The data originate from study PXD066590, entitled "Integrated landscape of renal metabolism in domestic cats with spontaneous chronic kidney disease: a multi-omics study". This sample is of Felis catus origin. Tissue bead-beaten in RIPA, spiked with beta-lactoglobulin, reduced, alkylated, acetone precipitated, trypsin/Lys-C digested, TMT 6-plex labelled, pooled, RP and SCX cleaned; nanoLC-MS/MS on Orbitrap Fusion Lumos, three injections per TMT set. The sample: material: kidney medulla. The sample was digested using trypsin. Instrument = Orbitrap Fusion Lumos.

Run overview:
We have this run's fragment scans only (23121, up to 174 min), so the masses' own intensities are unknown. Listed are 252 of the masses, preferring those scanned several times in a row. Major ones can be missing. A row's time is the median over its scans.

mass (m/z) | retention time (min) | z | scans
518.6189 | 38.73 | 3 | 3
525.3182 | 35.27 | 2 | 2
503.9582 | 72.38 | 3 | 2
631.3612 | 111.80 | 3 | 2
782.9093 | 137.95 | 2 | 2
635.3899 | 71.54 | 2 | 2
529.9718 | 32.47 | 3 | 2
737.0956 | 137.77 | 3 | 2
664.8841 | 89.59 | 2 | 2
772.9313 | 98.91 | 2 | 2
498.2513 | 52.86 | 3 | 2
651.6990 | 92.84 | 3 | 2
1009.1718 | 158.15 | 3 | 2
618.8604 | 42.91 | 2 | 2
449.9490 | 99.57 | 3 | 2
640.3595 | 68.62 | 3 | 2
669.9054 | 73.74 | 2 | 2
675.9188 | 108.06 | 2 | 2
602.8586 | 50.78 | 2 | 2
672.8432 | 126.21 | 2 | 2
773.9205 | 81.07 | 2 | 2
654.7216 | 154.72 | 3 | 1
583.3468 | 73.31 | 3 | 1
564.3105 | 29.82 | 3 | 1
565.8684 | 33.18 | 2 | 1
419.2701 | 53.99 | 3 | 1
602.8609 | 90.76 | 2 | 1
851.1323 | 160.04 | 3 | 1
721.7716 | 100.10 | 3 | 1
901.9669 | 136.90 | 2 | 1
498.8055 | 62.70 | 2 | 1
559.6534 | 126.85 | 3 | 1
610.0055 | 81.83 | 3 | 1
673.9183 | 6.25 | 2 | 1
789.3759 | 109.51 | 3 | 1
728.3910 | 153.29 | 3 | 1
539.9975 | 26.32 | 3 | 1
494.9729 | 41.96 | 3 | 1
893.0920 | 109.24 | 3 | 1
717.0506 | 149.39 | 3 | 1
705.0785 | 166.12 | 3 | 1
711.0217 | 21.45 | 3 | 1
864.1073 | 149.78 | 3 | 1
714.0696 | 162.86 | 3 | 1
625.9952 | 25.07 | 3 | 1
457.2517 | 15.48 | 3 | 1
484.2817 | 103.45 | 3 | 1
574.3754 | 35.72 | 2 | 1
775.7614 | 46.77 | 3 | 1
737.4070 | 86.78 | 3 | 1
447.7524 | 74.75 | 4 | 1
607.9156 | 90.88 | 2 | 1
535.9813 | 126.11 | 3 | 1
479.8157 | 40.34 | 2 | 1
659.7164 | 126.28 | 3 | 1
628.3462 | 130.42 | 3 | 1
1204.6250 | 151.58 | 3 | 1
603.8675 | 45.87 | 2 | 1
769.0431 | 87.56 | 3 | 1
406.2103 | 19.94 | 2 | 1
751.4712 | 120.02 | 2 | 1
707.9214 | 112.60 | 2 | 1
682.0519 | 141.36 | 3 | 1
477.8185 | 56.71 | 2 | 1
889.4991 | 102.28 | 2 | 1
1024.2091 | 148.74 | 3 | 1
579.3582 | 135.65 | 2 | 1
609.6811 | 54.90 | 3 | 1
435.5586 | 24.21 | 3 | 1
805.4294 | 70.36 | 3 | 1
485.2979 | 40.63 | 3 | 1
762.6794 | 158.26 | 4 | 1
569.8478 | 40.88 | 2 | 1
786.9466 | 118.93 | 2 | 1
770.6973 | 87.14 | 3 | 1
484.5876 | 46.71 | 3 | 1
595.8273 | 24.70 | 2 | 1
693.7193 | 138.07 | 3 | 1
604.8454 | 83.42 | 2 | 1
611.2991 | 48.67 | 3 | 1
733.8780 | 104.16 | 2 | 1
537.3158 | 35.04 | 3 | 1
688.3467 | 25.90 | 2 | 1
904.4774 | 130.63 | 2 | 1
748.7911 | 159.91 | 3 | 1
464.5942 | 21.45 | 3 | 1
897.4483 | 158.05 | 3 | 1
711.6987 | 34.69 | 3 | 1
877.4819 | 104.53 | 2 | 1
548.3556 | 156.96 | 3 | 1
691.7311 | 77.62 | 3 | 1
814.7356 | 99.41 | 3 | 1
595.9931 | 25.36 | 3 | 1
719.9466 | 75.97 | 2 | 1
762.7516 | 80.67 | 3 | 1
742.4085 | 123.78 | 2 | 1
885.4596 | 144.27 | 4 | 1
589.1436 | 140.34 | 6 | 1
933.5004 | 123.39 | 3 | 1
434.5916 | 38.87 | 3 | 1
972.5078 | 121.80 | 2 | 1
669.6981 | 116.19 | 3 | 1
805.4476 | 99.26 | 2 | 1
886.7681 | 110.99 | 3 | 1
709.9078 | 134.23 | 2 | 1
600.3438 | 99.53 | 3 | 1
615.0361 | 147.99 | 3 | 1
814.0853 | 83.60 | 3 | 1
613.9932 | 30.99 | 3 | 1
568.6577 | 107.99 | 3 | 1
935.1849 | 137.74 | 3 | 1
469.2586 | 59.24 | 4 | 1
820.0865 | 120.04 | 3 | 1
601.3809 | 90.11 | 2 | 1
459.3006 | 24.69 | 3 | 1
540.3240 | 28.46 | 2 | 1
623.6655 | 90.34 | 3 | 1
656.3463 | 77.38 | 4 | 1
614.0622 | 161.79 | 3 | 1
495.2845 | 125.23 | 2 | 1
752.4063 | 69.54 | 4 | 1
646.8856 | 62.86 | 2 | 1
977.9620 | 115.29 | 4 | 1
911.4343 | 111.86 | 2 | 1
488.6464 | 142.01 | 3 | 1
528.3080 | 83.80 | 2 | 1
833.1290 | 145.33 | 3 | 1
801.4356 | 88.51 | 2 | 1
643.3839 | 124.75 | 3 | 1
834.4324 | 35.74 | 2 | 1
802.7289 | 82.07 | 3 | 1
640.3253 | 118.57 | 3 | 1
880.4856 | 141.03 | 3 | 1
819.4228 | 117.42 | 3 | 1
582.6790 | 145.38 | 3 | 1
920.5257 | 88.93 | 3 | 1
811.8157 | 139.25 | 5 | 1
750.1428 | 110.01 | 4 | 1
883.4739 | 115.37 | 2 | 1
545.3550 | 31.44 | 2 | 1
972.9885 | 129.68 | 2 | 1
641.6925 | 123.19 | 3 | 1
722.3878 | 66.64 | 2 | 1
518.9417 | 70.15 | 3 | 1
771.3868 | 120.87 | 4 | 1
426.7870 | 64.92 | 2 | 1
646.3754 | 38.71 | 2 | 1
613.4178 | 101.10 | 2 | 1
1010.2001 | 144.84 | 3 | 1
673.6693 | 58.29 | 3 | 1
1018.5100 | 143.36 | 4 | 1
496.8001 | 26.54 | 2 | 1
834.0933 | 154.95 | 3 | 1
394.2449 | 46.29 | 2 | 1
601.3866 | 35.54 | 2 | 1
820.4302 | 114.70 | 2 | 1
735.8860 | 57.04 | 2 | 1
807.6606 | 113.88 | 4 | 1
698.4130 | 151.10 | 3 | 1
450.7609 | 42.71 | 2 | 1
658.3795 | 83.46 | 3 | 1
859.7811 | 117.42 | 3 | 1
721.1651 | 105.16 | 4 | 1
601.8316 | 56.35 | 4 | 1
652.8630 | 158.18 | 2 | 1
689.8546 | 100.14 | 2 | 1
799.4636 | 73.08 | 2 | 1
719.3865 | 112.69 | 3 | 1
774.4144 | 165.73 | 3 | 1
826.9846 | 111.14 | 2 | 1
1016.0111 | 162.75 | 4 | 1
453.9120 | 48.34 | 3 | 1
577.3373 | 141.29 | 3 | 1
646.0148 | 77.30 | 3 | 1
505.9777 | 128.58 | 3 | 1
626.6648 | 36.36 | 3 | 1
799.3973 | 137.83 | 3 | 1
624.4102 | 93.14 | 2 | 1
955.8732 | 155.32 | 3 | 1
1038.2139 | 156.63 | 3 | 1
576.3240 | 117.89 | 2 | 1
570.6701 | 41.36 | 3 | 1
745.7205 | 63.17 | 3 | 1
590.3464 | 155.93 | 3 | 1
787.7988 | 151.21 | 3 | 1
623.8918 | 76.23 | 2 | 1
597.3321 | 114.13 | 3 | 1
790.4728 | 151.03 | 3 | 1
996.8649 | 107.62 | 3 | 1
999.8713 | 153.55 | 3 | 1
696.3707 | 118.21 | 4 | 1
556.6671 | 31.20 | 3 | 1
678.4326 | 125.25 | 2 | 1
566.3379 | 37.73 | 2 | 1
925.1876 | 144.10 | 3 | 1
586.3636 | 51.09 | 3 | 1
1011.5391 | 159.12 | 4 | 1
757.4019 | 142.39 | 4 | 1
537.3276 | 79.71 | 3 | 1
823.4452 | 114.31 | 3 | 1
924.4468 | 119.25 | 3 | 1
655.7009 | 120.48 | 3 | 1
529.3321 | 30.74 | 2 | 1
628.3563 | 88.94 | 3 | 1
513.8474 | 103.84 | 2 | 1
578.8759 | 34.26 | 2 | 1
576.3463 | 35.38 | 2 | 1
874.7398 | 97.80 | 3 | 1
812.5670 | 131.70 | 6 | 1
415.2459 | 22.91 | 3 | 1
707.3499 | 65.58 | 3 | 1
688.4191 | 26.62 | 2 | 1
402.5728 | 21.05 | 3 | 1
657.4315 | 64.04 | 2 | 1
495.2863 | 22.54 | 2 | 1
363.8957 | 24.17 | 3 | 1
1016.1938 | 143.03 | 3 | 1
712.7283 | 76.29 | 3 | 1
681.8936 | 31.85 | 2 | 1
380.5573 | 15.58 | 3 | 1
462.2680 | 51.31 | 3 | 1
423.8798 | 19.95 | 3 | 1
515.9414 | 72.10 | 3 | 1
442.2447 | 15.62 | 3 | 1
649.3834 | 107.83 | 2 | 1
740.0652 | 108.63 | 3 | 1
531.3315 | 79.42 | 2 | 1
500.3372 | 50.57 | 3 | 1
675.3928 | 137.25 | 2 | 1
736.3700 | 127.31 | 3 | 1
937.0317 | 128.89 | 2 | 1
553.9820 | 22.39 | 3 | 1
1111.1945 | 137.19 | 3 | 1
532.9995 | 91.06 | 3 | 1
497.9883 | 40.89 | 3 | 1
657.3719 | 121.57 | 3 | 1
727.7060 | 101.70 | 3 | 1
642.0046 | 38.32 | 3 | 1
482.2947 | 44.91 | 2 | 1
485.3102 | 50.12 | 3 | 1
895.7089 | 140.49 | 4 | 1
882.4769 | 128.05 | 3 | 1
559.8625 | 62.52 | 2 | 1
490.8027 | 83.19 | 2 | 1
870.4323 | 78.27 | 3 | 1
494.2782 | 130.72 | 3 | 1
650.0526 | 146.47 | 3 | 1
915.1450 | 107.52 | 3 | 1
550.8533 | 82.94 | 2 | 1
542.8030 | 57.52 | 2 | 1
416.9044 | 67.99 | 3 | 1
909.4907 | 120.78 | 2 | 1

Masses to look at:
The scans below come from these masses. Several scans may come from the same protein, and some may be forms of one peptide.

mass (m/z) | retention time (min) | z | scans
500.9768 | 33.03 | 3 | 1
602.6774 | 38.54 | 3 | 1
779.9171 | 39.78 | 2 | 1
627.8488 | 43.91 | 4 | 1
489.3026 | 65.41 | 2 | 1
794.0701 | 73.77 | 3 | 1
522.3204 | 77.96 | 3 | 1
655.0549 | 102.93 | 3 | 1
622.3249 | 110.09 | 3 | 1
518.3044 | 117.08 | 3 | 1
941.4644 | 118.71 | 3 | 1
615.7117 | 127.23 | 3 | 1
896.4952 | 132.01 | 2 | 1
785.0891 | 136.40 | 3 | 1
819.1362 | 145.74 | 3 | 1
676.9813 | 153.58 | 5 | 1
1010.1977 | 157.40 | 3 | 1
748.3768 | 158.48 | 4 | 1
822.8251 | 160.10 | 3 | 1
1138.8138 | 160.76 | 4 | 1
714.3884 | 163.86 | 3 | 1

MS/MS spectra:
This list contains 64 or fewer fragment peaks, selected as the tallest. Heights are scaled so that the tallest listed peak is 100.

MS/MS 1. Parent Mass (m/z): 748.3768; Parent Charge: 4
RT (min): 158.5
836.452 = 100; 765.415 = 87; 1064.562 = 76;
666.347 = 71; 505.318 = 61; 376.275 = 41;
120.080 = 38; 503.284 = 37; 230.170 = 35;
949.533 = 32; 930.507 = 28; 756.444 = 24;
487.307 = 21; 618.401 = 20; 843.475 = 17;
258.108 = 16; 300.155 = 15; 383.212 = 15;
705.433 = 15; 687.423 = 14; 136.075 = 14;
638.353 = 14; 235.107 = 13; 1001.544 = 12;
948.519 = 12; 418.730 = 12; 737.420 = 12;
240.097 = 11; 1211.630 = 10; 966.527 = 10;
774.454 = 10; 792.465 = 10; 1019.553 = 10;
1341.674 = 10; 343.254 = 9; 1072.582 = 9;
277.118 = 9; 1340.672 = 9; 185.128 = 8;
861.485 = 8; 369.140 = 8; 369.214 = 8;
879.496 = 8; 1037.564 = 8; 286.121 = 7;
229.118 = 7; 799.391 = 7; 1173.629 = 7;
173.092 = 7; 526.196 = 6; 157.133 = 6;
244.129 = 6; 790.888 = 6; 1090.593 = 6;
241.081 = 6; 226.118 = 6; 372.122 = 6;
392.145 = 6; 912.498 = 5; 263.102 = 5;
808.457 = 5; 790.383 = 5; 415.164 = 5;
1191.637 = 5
Call: not identified

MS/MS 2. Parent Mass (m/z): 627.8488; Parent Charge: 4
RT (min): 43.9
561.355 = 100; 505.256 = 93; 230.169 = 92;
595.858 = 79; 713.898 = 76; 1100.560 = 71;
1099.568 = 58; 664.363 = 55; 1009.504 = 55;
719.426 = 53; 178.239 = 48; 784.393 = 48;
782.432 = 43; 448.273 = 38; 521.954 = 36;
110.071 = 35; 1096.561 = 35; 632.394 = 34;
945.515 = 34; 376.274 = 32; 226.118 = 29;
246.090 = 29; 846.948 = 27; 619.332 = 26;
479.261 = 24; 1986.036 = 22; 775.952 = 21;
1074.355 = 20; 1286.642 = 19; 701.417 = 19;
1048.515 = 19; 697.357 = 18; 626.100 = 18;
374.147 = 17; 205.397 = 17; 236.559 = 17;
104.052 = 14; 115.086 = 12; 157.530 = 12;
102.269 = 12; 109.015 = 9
Call: (tmt)-AFLASPEHVNRPINGN(deam)GK(tmt)Q
Conf.: 0.65
Also possible: (tmt)-AFLASPEHVNRPINGNGK(tmt)Q(deam) (0.15); (tmt)-AFLASPEHVNRPIN(deam)GNGK(tmt)Q (0.05); another sequence or form (0.15)
Same sequence; the site is what is uncertain.
Fragment assignments (top candidate): 110.071 (Imm-H), 230.169 (intact tag), 448.273 (b_2), 521.954 (y_12^3), 561.355 (b_3), 632.394 (b_4), 664.363 (y_10^2), 701.417 (b_5-H2O), 713.898 (y_11^2), 719.426 (b_5), 782.432 (y_12^2), 846.948 (y_13^2), 945.515 (b_7)

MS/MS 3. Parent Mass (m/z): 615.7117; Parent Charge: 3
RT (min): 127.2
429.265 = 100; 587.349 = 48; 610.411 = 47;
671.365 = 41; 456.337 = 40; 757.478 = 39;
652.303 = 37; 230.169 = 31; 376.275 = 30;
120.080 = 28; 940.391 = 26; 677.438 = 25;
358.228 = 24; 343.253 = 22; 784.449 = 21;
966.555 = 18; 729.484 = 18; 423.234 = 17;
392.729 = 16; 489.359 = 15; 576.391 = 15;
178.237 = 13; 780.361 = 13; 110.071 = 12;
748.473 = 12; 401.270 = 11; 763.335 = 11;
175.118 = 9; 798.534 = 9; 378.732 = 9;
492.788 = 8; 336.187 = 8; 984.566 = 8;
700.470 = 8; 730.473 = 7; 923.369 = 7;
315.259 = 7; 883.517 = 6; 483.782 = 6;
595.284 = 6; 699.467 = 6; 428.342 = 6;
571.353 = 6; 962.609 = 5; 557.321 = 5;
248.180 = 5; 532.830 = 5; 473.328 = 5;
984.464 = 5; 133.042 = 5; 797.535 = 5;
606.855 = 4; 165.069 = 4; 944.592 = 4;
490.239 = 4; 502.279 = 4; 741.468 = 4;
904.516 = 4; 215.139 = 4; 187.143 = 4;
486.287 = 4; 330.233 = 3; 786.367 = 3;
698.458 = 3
Call: (tmt)-QAQNIVTLATSIK(tmt)
Conf.: 0.99
Fragment assignments: 230.169 (intact tag), 330.233 (a_1), 358.228 (b_1), 376.275 (y_1), 401.270 (a_2), 429.265 (b_2), 489.359 (y_2), 557.321 (b_3), 576.391 (y_3), 671.365 (b_4), 677.438 (y_4), 748.473 (y_5), 784.449 (b_5), 883.517 (b_6), 944.592 (y_7-H2O), 962.609 (y_7), 966.555 (b_7-H2O), 984.566 (b_7)
Probable co-eluting peptide: (tmt)-IIPGFM(ox)C(cam)QGGDFTR, charge 3, m/z 615.31; its peaks: 175.118 (y_1), 423.234 (y_3), 456.337 (b_2), 595.284 (y_5), 610.411 (b_4), 652.303 (y_6), 757.478 (b_5), 780.361 (y_7), 904.516 (b_6), 940.391 (y_8)

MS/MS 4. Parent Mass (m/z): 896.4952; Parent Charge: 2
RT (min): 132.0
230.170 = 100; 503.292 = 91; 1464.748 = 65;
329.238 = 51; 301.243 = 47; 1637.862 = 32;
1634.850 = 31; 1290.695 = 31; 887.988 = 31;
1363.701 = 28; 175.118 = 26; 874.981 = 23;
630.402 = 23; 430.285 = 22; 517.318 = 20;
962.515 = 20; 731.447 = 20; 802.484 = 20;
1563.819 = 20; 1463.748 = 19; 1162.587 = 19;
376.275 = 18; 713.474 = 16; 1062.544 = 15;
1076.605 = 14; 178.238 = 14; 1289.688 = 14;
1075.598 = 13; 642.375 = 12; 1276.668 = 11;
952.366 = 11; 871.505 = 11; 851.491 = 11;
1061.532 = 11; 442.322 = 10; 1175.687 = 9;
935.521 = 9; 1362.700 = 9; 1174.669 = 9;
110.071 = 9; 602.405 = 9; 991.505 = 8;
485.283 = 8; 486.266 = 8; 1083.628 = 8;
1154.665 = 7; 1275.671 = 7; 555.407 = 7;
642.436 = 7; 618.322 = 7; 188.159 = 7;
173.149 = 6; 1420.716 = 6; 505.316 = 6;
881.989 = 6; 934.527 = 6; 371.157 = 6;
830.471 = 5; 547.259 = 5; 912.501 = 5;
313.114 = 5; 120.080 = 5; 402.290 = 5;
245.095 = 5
Call: (tmt)-VTSLTAC(cam)LVDQSLR
Conf.: 0.99
Fragment assignments: 175.118 (y_1), 230.170 (intact tag), 301.243 (a_1), 329.238 (b_1), 402.290 (a_2), 430.285 (b_2), 485.283 (y_4-H2O), 486.266 (y_4-NH3), 503.292 (y_4), 517.318 (b_3), 602.405 (a_4), 618.322 (y_5), 630.402 (b_4), 731.447 (b_5), 802.484 (b_6), 830.471 (y_7), 887.988 (parent-NH3^2), 962.515 (b_7), 1061.532 (y_9), 1062.544 (y_9 13C), 1075.598 (b_8), 1076.605 (b_8 13C), 1162.587 (y_10), 1174.669 (b_9), 1275.671 (y_11), 1289.688 (b_10), 1362.700 (y_12), 1463.748 (y_13)

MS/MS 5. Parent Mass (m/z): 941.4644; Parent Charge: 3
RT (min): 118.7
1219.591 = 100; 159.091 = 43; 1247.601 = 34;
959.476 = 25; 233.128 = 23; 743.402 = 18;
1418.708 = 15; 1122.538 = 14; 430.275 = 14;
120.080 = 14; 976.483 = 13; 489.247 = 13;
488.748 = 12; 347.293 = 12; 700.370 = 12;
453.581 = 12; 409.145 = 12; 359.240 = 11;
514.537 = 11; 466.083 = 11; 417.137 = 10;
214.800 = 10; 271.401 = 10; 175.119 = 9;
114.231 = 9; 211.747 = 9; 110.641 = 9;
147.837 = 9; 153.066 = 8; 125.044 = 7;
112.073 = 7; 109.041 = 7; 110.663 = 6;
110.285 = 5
Call: LRAAGSSGFEAAEVAWPYSESPEALAR
Conf.: 0.90
Fragment assignments: 120.080 (Imm-F), 159.091 (Imm-W), 175.119 (y_1), 359.240 (y_3), 430.275 (y_4), 488.748 (b_10^2), 489.247 (b_10^2 13C), 700.370 (b_8), 743.402 (y_7), 959.476 (y_9), 976.483 (b_10), 1122.538 (y_10), 1219.591 (y_11), 1247.601 (b_13)

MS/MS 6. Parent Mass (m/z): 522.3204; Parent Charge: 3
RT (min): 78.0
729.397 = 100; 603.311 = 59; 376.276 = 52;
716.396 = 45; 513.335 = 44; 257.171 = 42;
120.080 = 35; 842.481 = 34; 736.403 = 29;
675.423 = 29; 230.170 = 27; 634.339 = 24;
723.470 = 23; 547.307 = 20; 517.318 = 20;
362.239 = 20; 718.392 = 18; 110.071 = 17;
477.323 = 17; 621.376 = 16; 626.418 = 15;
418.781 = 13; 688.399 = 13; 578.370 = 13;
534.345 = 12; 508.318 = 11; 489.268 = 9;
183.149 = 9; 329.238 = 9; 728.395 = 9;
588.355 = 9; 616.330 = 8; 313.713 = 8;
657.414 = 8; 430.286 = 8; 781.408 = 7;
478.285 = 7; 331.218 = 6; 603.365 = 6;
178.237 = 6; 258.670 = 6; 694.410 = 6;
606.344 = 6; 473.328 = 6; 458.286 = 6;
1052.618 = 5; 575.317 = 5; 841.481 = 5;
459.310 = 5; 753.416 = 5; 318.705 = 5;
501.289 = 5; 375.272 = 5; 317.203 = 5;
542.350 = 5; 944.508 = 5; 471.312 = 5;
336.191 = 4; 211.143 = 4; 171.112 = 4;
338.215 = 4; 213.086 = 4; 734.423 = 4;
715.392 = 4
Call: (tmt)-SLSPDLPLHK(tmt)
Conf.: 0.99
Fragment assignments: 110.071 (Imm-H), 183.149 (internal LP-CO), 211.143 (internal LP), 213.086 (internal PD), 230.170 (intact tag), 257.171 (y_2^2), 313.713 (y_3^2), 317.203 (b_1), 362.239 (y_4^2), 376.276 (y_1), 418.781 (y_5^2), 430.286 (b_2), 513.335 (y_2), 517.318 (b_3), 626.418 (y_3), 723.470 (y_4), 729.397 (b_5), 842.481 (b_6), 1052.618 (b_8)

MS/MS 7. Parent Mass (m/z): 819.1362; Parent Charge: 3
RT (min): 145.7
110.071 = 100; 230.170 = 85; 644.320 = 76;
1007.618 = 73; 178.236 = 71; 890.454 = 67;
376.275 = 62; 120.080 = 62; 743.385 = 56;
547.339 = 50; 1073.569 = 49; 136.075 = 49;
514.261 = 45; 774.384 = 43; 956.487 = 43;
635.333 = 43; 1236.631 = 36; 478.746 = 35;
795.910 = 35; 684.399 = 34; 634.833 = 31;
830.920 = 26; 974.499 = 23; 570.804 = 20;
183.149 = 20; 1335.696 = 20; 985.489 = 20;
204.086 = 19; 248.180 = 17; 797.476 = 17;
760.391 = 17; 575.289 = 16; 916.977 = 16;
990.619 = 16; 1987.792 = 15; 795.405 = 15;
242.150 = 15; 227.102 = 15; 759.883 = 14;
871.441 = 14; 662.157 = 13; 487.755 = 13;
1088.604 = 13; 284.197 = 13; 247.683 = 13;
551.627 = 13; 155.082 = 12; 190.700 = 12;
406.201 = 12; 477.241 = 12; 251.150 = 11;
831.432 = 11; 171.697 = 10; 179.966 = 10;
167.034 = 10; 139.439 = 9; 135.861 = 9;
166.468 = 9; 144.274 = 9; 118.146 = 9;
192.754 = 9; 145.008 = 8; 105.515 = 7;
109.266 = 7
Call: (tmt)-LGSGDDISVYVIPLIHGNK(tmt)
Conf.: 0.99
Fragment assignments: 110.071 (Imm-H), 136.075 (Imm-Y), 230.170 (intact tag), 376.275 (y_1), 547.339 (y_3), 684.399 (y_4), 774.384 (b_6), 797.476 (y_5), 956.487 (b_8-H2O), 974.499 (b_8), 1007.618 (y_7), 1073.569 (b_9), 1236.631 (b_10), 1335.696 (b_11)

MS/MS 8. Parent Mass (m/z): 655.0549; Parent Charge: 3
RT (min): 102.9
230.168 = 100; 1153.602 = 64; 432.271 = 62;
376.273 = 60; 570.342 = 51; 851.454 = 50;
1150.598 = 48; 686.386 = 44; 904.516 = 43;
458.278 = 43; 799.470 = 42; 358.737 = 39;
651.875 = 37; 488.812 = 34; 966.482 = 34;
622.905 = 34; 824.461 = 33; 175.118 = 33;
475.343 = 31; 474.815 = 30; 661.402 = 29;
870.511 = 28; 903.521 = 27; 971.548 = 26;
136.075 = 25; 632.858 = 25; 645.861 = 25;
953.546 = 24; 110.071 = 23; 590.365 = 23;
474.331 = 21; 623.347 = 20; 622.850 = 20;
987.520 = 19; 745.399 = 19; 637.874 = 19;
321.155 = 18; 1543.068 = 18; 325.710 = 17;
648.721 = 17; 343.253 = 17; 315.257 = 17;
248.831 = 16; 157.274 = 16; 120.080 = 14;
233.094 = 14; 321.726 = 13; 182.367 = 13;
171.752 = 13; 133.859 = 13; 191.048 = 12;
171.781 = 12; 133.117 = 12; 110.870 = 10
Call: (tmt)-K(tmt)EFIYYADVK(tmt)
Conf.: 0.99
Fragment assignments: 120.080 (Imm-F), 136.075 (Imm-Y), 230.168 (intact tag), 358.737 (b_2^2), 376.273 (y_1), 432.271 (b_3^2), 475.343 (y_2), 488.812 (b_4^2), 570.342 (b_5^2), 590.365 (y_3), 651.875 (b_6^2), 661.402 (y_4), 824.461 (y_5), 987.520 (y_6)

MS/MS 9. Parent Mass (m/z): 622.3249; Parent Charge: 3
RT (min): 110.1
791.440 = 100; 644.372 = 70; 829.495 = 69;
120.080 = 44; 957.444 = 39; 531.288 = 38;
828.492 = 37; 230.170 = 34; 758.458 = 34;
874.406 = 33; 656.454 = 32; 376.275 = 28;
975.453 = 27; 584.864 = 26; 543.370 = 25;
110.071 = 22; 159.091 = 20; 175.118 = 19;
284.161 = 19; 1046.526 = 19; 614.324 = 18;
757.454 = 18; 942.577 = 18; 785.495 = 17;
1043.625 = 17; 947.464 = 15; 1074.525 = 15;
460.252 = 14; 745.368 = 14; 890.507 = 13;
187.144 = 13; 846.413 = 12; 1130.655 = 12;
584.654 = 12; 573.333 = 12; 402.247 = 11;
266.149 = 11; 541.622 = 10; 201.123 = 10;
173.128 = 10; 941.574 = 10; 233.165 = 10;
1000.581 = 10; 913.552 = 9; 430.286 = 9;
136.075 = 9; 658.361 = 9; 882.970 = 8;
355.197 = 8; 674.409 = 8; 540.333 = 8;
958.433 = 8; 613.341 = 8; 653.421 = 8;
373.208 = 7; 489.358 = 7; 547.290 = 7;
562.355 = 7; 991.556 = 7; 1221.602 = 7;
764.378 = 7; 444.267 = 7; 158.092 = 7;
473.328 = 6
Call: AAVRSEMETVFLENLR
Conf.: 0.99
Fragment assignments: 120.080 (Imm-F), 158.092 (y_1-NH3), 173.128 (internal TV-CO), 175.118 (y_1), 201.123 (internal TV), 266.149 (y_4^2), 402.247 (y_3), 531.288 (y_4), 614.324 (b_6), 644.372 (y_5), 745.368 (b_7), 791.440 (y_6), 846.413 (a_8), 874.406 (b_8), 890.507 (y_7), 947.464 (a_9), 957.444 (b_9-H2O), 958.433 (b_9-NH3), 975.453 (b_9), 991.556 (y_8), 1046.526 (a_10), 1074.525 (b_10), 1221.602 (b_11)

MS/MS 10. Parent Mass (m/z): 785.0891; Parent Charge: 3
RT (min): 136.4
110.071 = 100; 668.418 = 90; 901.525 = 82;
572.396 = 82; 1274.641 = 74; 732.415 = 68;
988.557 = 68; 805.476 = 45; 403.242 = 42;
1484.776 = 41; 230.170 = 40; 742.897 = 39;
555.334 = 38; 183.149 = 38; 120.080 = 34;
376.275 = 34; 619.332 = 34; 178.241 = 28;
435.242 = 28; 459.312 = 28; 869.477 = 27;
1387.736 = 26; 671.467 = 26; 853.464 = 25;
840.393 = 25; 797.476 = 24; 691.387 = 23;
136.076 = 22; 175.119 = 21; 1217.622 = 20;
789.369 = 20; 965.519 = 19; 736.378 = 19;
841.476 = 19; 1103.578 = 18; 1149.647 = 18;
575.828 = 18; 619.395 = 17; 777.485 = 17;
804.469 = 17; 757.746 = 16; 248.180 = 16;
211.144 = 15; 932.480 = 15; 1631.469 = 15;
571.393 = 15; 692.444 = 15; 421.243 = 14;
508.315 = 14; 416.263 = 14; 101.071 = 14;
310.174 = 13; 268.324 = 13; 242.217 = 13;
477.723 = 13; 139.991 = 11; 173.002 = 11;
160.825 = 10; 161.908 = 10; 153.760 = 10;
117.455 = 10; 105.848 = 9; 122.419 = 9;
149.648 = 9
Call: (tmt)-M(ox)ELLHPLGNDSPIAGFLQR
Conf.: 0.99
Fragment assignments: 101.071 (Imm-Q), 110.071 (Imm-H), 120.080 (Imm-F), 175.119 (y_1), 183.149 (internal PL-CO), 211.144 (internal PL), 230.170 (intact tag), 416.263 (y_3), 435.242 (b_5^2), 555.334 (b_3-CH4SO), 619.332 (b_3), 668.418 (b_4-CH4SO), 691.387 (y_6), 732.415 (b_4), 742.897 (y_14^2), 804.469 (y_7), 805.476 (b_5-CH4SO), 841.476 (a_5), 869.477 (b_5), 901.525 (y_8), 988.557 (y_9), 1103.578 (y_10), 1217.622 (y_11), 1274.641 (y_12), 1387.736 (y_13), 1484.776 (y_14)

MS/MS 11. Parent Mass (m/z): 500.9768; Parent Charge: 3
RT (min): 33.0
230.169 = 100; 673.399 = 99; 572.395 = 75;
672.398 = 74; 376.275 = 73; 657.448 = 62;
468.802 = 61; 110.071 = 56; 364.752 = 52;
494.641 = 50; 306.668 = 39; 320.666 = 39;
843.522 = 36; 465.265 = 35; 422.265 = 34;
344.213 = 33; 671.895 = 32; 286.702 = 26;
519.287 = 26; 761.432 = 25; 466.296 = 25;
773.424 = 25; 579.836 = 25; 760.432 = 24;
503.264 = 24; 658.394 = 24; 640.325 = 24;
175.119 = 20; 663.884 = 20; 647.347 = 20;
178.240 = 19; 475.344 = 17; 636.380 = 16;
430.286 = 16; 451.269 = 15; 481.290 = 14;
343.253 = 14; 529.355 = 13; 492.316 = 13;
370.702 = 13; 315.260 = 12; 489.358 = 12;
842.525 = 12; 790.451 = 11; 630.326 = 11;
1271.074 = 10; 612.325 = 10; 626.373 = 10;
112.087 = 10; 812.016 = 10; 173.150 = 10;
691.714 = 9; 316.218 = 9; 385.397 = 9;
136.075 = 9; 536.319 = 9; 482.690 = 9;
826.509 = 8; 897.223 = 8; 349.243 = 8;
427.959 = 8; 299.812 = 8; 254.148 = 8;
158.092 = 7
Call: (tmt)-LSVEDRPVK(tmt)
Conf.: 0.99
Fragment assignments: 112.087 (Imm-R-NH3), 230.169 (intact tag), 286.702 (y_3^2), 315.260 (a_1), 343.253 (b_1), 364.752 (y_4^2), 376.275 (y_1), 422.265 (y_5^2), 430.286 (b_2), 465.265 (b_6^2), 475.344 (y_2), 529.355 (b_3), 536.319 (y_7^2), 572.395 (y_3), 579.836 (y_8^2), 658.394 (b_4), 773.424 (b_5), 843.522 (y_5)

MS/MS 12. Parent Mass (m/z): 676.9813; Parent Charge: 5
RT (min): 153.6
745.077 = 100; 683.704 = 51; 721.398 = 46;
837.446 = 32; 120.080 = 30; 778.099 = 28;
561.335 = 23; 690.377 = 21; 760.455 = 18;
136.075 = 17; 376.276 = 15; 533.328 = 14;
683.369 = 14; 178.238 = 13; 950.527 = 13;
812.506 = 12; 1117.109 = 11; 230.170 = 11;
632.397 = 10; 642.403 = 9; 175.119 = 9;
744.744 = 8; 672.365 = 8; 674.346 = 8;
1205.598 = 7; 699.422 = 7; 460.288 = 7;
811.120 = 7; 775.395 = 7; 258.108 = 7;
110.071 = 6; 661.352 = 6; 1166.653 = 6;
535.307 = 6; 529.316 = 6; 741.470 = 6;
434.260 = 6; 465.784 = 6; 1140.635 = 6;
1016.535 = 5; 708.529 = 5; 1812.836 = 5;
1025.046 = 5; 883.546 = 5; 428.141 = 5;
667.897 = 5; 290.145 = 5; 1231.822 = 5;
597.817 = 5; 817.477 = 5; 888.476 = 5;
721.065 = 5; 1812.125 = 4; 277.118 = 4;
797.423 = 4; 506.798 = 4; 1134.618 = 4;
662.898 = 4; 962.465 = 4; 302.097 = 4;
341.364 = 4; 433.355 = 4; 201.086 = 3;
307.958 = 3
Call: (tmt)-VK(tmt)EDEDDK(tmt)TVSDLAVVLFETATLR
Conf.: 0.99
Fragment assignments: 120.080 (Imm-F), 175.119 (y_1), 230.170 (intact tag), 277.118 (internal FE), 460.288 (y_4), 465.784 (b_4^2), 561.335 (y_5), 672.365 (y_6-H2O), 683.704 (b_12^3), 690.377 (y_6), 721.398 (b_13^3), 745.077 (b_14^3), 778.099 (b_15^3), 811.120 (b_16^3), 837.446 (y_7), 950.527 (y_8), 1016.535 (b_12-NH3^2), 1025.046 (b_12^2), 1117.109 (b_14^2), 1166.653 (b_15^2)

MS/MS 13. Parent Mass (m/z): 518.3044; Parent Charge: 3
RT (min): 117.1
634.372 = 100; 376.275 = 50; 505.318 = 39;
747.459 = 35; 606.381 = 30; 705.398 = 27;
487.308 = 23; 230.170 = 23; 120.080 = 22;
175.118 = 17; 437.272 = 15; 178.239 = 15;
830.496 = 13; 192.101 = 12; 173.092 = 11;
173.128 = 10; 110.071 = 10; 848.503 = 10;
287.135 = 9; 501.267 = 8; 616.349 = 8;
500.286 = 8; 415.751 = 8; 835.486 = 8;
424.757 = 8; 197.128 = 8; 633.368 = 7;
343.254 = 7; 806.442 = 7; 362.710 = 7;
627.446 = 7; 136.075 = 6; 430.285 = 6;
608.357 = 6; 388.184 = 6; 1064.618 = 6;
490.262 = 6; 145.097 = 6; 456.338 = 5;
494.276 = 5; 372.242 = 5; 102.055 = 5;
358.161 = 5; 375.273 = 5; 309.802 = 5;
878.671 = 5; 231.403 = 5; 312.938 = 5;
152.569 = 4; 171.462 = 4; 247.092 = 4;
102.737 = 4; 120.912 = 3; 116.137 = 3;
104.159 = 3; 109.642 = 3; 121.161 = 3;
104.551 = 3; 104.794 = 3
Call: unidentified

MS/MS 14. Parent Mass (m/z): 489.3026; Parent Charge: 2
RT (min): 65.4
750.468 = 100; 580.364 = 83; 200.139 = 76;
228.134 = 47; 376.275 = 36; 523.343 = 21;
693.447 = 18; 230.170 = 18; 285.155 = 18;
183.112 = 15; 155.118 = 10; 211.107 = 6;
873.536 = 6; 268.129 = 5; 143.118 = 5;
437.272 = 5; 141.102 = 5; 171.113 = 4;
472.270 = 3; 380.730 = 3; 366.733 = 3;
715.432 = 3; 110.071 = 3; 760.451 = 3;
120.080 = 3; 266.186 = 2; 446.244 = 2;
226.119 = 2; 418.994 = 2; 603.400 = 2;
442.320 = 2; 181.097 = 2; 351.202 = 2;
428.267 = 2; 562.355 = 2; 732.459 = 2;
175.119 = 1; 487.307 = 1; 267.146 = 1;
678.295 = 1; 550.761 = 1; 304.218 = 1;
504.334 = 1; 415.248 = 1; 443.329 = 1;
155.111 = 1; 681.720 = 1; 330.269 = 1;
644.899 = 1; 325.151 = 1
Call: none found

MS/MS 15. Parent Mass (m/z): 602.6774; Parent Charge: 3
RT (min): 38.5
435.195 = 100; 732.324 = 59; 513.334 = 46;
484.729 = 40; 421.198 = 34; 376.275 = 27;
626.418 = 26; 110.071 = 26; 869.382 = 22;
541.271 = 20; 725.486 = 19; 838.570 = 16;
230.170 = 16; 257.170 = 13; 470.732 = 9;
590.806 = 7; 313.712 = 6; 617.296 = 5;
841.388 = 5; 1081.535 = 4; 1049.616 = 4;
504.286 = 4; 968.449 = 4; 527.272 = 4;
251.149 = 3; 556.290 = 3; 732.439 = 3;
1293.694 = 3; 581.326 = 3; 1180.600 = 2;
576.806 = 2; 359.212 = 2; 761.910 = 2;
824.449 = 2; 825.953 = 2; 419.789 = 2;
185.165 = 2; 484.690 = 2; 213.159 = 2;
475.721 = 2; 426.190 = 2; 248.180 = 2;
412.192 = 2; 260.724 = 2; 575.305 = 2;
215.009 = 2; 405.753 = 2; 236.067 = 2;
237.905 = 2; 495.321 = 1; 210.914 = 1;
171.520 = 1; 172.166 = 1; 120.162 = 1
Call: (tmt)-EEEDHVLVLHK(tmt)
Conf.: 0.99
Fragment assignments: 110.071 (Imm-H), 185.165 (internal VL-CO), 213.159 (internal VL), 230.170 (intact tag), 251.149 (internal LH), 257.170 (y_2^2), 313.712 (y_3^2), 359.212 (b_1), 376.275 (y_1), 419.789 (y_5^2), 426.190 (b_5-H2O^2), 435.195 (b_5^2), 475.721 (b_6-H2O^2), 484.729 (b_6^2), 495.321 (y_2-H2O), 513.334 (y_2), 541.271 (b_7^2), 590.806 (b_8^2), 617.296 (b_3), 626.418 (y_3), 725.486 (y_4), 732.324 (b_4), 838.570 (y_5), 841.388 (a_5), 869.382 (b_5), 968.449 (b_6), 1081.535 (b_7), 1180.600 (b_8), 1293.694 (b_9)

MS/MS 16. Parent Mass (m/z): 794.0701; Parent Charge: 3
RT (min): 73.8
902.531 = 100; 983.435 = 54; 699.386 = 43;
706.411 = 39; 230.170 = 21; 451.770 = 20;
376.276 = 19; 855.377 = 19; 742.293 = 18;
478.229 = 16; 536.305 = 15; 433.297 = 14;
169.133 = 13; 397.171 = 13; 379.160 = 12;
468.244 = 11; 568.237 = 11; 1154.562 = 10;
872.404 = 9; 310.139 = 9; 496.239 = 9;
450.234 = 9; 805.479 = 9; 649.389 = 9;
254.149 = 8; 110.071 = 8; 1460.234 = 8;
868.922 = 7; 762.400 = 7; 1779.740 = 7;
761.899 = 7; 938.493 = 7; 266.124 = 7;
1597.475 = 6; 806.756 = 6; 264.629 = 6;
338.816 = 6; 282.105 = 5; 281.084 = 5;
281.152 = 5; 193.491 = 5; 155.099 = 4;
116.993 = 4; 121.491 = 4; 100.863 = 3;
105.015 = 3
Call: HQASSC(cam)ALQPPDSVPVGLC(cam)K(tmt)
Conf.: 0.99
Fragment assignments: 110.071 (Imm-H), 230.170 (intact tag), 254.149 (internal PVG), 266.124 (b_2), 310.139 (internal PPD), 376.276 (y_1), 397.171 (internal PPDS), 451.770 (y_6^2), 496.239 (internal PPDSV), 536.305 (y_2), 649.389 (y_3), 699.386 (y_11^2), 706.411 (y_4), 742.293 (b_7), 805.479 (y_5), 855.377 (b_8), 902.531 (y_6), 983.435 (b_9)

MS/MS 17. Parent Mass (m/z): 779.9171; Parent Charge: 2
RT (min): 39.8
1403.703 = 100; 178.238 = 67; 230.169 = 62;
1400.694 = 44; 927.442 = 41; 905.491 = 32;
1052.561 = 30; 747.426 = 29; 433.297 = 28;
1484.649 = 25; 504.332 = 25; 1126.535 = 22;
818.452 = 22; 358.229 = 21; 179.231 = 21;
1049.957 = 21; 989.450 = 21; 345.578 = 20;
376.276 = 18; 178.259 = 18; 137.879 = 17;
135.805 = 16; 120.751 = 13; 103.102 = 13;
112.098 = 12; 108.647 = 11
Call: (tmt)-GGYFSGEQAGK(tmt)
Conf.: 0.99
Fragment assignments: 230.169 (intact tag), 376.276 (y_1), 433.297 (y_2), 504.332 (y_3), 818.452 (y_6), 905.491 (y_7), 927.442 (b_7), 1052.561 (y_8), 1126.535 (b_9)

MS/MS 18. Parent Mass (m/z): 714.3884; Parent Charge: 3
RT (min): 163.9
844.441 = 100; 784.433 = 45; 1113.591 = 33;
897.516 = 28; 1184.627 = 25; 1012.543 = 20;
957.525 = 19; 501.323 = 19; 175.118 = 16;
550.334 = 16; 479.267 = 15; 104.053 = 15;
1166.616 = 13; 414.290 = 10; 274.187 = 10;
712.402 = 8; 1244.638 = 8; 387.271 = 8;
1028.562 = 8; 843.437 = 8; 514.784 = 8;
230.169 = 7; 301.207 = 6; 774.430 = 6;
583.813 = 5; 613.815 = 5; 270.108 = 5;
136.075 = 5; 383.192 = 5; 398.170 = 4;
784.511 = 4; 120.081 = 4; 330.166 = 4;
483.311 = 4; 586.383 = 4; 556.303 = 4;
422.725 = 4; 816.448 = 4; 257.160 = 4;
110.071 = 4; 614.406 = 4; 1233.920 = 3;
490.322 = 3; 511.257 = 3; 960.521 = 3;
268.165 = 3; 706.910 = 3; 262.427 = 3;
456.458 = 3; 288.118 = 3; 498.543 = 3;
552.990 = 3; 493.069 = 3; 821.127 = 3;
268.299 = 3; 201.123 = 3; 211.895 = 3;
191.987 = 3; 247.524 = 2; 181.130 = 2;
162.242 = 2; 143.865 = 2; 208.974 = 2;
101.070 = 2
Call: (tmt)-ALSPDMLATDLAYYLVR
Conf.: 0.99
Fragment assignments: 104.053 (Imm-M), 136.075 (Imm-Y), 175.118 (y_1), 201.123 (internal LS), 230.169 (intact tag), 257.160 (y_2-NH3), 270.108 (internal ATD-H2O), 274.187 (y_2), 288.118 (internal ATD), 301.207 (b_1), 330.166 (internal TDL), 387.271 (y_3), 398.170 (internal AYY), 414.290 (b_2), 483.311 (b_3-H2O), 501.323 (b_3), 511.257 (internal LAYY), 550.334 (y_4), 583.813 (y_10-H2O^2), 784.433 (y_6), 816.448 (a_6), 844.441 (b_6), 897.516 (y_7), 957.525 (b_7), 1012.543 (y_8), 1028.562 (b_8), 1113.591 (y_9), 1166.616 (y_10-H2O), 1184.627 (y_10), 1244.638 (b_10)

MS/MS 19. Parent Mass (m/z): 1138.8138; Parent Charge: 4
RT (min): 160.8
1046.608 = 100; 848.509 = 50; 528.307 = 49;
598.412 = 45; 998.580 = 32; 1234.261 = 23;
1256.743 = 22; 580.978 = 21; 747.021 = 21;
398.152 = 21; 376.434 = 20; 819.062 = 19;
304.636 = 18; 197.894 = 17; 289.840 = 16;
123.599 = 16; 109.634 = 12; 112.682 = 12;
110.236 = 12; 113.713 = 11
Call: (tmt)-ALALTGNQGIEAAMDWLMEHEDDPDVDEPLPTPLGHVLGR
Conf.: 0.60
Also possible: another sequence or form (0.40)
Fragment assignments: 598.412 (b_4), 848.509 (y_8), 998.580 (b_8), 1046.608 (y_10), 1256.743 (y_12)

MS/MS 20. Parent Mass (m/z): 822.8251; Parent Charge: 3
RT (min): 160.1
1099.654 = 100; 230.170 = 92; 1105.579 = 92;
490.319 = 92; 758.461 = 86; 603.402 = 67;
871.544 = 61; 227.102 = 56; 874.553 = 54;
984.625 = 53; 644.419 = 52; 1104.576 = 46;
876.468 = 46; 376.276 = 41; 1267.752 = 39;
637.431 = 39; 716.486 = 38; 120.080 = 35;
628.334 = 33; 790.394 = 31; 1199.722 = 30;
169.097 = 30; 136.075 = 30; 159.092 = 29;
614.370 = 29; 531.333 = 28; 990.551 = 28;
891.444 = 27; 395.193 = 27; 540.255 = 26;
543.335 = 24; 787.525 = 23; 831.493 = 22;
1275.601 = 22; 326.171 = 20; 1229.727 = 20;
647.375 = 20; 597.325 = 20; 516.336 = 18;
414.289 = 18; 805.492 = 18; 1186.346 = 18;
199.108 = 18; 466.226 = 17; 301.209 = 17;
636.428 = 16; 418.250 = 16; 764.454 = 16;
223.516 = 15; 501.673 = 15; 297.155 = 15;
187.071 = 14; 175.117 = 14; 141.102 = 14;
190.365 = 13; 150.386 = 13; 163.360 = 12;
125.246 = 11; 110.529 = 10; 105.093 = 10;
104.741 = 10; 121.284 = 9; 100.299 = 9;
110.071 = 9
Call: (tmt)-STIINLLDPAPEVSALINK(tmt)
Conf.: 0.99
Fragment assignments: 230.170 (intact tag), 326.171 (internal LDP), 376.276 (y_1), 395.193 (internal PAPE), 418.250 (b_2), 490.319 (y_2), 531.333 (b_3), 597.325 (internal PEVSAL), 603.402 (y_3), 644.419 (b_4), 716.486 (y_4), 758.461 (b_5), 787.525 (y_5), 871.544 (b_6), 874.553 (y_6), 984.625 (b_7), 1099.654 (b_8), 1199.722 (y_9), 1267.752 (b_10)

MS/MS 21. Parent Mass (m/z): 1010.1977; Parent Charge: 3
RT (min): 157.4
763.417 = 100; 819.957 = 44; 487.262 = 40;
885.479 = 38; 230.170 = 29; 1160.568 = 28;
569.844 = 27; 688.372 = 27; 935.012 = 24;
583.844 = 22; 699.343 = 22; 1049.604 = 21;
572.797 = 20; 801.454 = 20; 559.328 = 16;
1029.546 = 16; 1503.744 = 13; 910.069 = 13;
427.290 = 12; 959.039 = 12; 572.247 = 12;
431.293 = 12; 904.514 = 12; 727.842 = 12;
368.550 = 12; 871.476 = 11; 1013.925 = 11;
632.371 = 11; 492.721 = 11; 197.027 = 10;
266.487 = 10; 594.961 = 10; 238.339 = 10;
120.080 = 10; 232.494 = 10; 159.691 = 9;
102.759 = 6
Call: (tmt)-FFK(tmt)PGMPFDLMVFVTNPDGSPAR
Conf.: 0.90
Fragment assignments: 120.080 (Imm-F), 230.170 (intact tag), 487.262 (y_5), 583.844 (b_6^2), 632.371 (b_7^2), 699.343 (y_7), 763.417 (b_9^2), 819.957 (b_10^2), 885.479 (b_11^2), 935.012 (b_12^2), 1160.568 (y_11)

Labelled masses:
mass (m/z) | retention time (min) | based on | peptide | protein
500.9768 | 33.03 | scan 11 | (tmt)-LSVEDRPVK(tmt) | PIGR
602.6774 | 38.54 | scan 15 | (tmt)-EEEDHVLVLHK(tmt) | P4HB
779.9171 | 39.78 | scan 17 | (tmt)-GGYFSGEQAGK(tmt) | ACOX3
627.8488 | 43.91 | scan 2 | (tmt)-AFLASPEHVNRPINGN(deam)GK(tmt)Q (site uncertain) | GSTP1
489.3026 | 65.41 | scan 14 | unassigned | -
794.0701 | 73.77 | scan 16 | HQASSC(cam)ALQPPDSVPVGLC(cam)K(tmt) | FETUB
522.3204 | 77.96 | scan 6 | (tmt)-SLSPDLPLHK(tmt) | XYLB
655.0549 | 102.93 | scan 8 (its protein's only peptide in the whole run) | (tmt)-K(tmt)EFIYYADVK(tmt) | RAB9B (rests on one peptide)
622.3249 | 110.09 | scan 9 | AAVRSEMETVFLENLR | HYI
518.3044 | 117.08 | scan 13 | unassigned | -
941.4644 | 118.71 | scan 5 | LRAAGSSGFEAAEVAWPYSESPEALAR | HYI
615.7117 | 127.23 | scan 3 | (tmt)-QAQNIVTLATSIK(tmt) | CLYBL
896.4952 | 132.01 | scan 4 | (tmt)-VTSLTAC(cam)LVDQSLR | THY1
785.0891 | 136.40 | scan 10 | (tmt)-M(ox)ELLHPLGNDSPIAGFLQR | MCEE
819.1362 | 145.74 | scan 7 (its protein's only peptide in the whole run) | (tmt)-LGSGDDISVYVIPLIHGNK(tmt) | PPM1H (rests on one peptide)
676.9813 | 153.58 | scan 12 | (tmt)-VK(tmt)EDEDDK(tmt)TVSDLAVVLFETATLR | HSP90B1
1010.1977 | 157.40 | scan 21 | (tmt)-FFK(tmt)PGMPFDLMVFVTNPDGSPAR | Complement C3 (A0ABI8ASK7)
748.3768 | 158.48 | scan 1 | unassigned | -
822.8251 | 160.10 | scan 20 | (tmt)-STIINLLDPAPEVSALINK(tmt) | PI4KA
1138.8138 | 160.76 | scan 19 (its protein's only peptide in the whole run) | (tmt)-ALALTGNQGIEAAMDWLMEHEDDPDVDEPLPTPLGHVLGR (uncertain) | UBXN1, if the peptide is right (rests on one peptide)
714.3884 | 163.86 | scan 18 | (tmt)-ALSPDMLATDLAYYLVR | ASL

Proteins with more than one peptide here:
- Scans 5 and 9: 2 peptides of Hydroxypyruvate isomerase (putative) (HYI, A0ABI8AF89). These scans cover residues 24-50 and 205-220 of its 363 residues.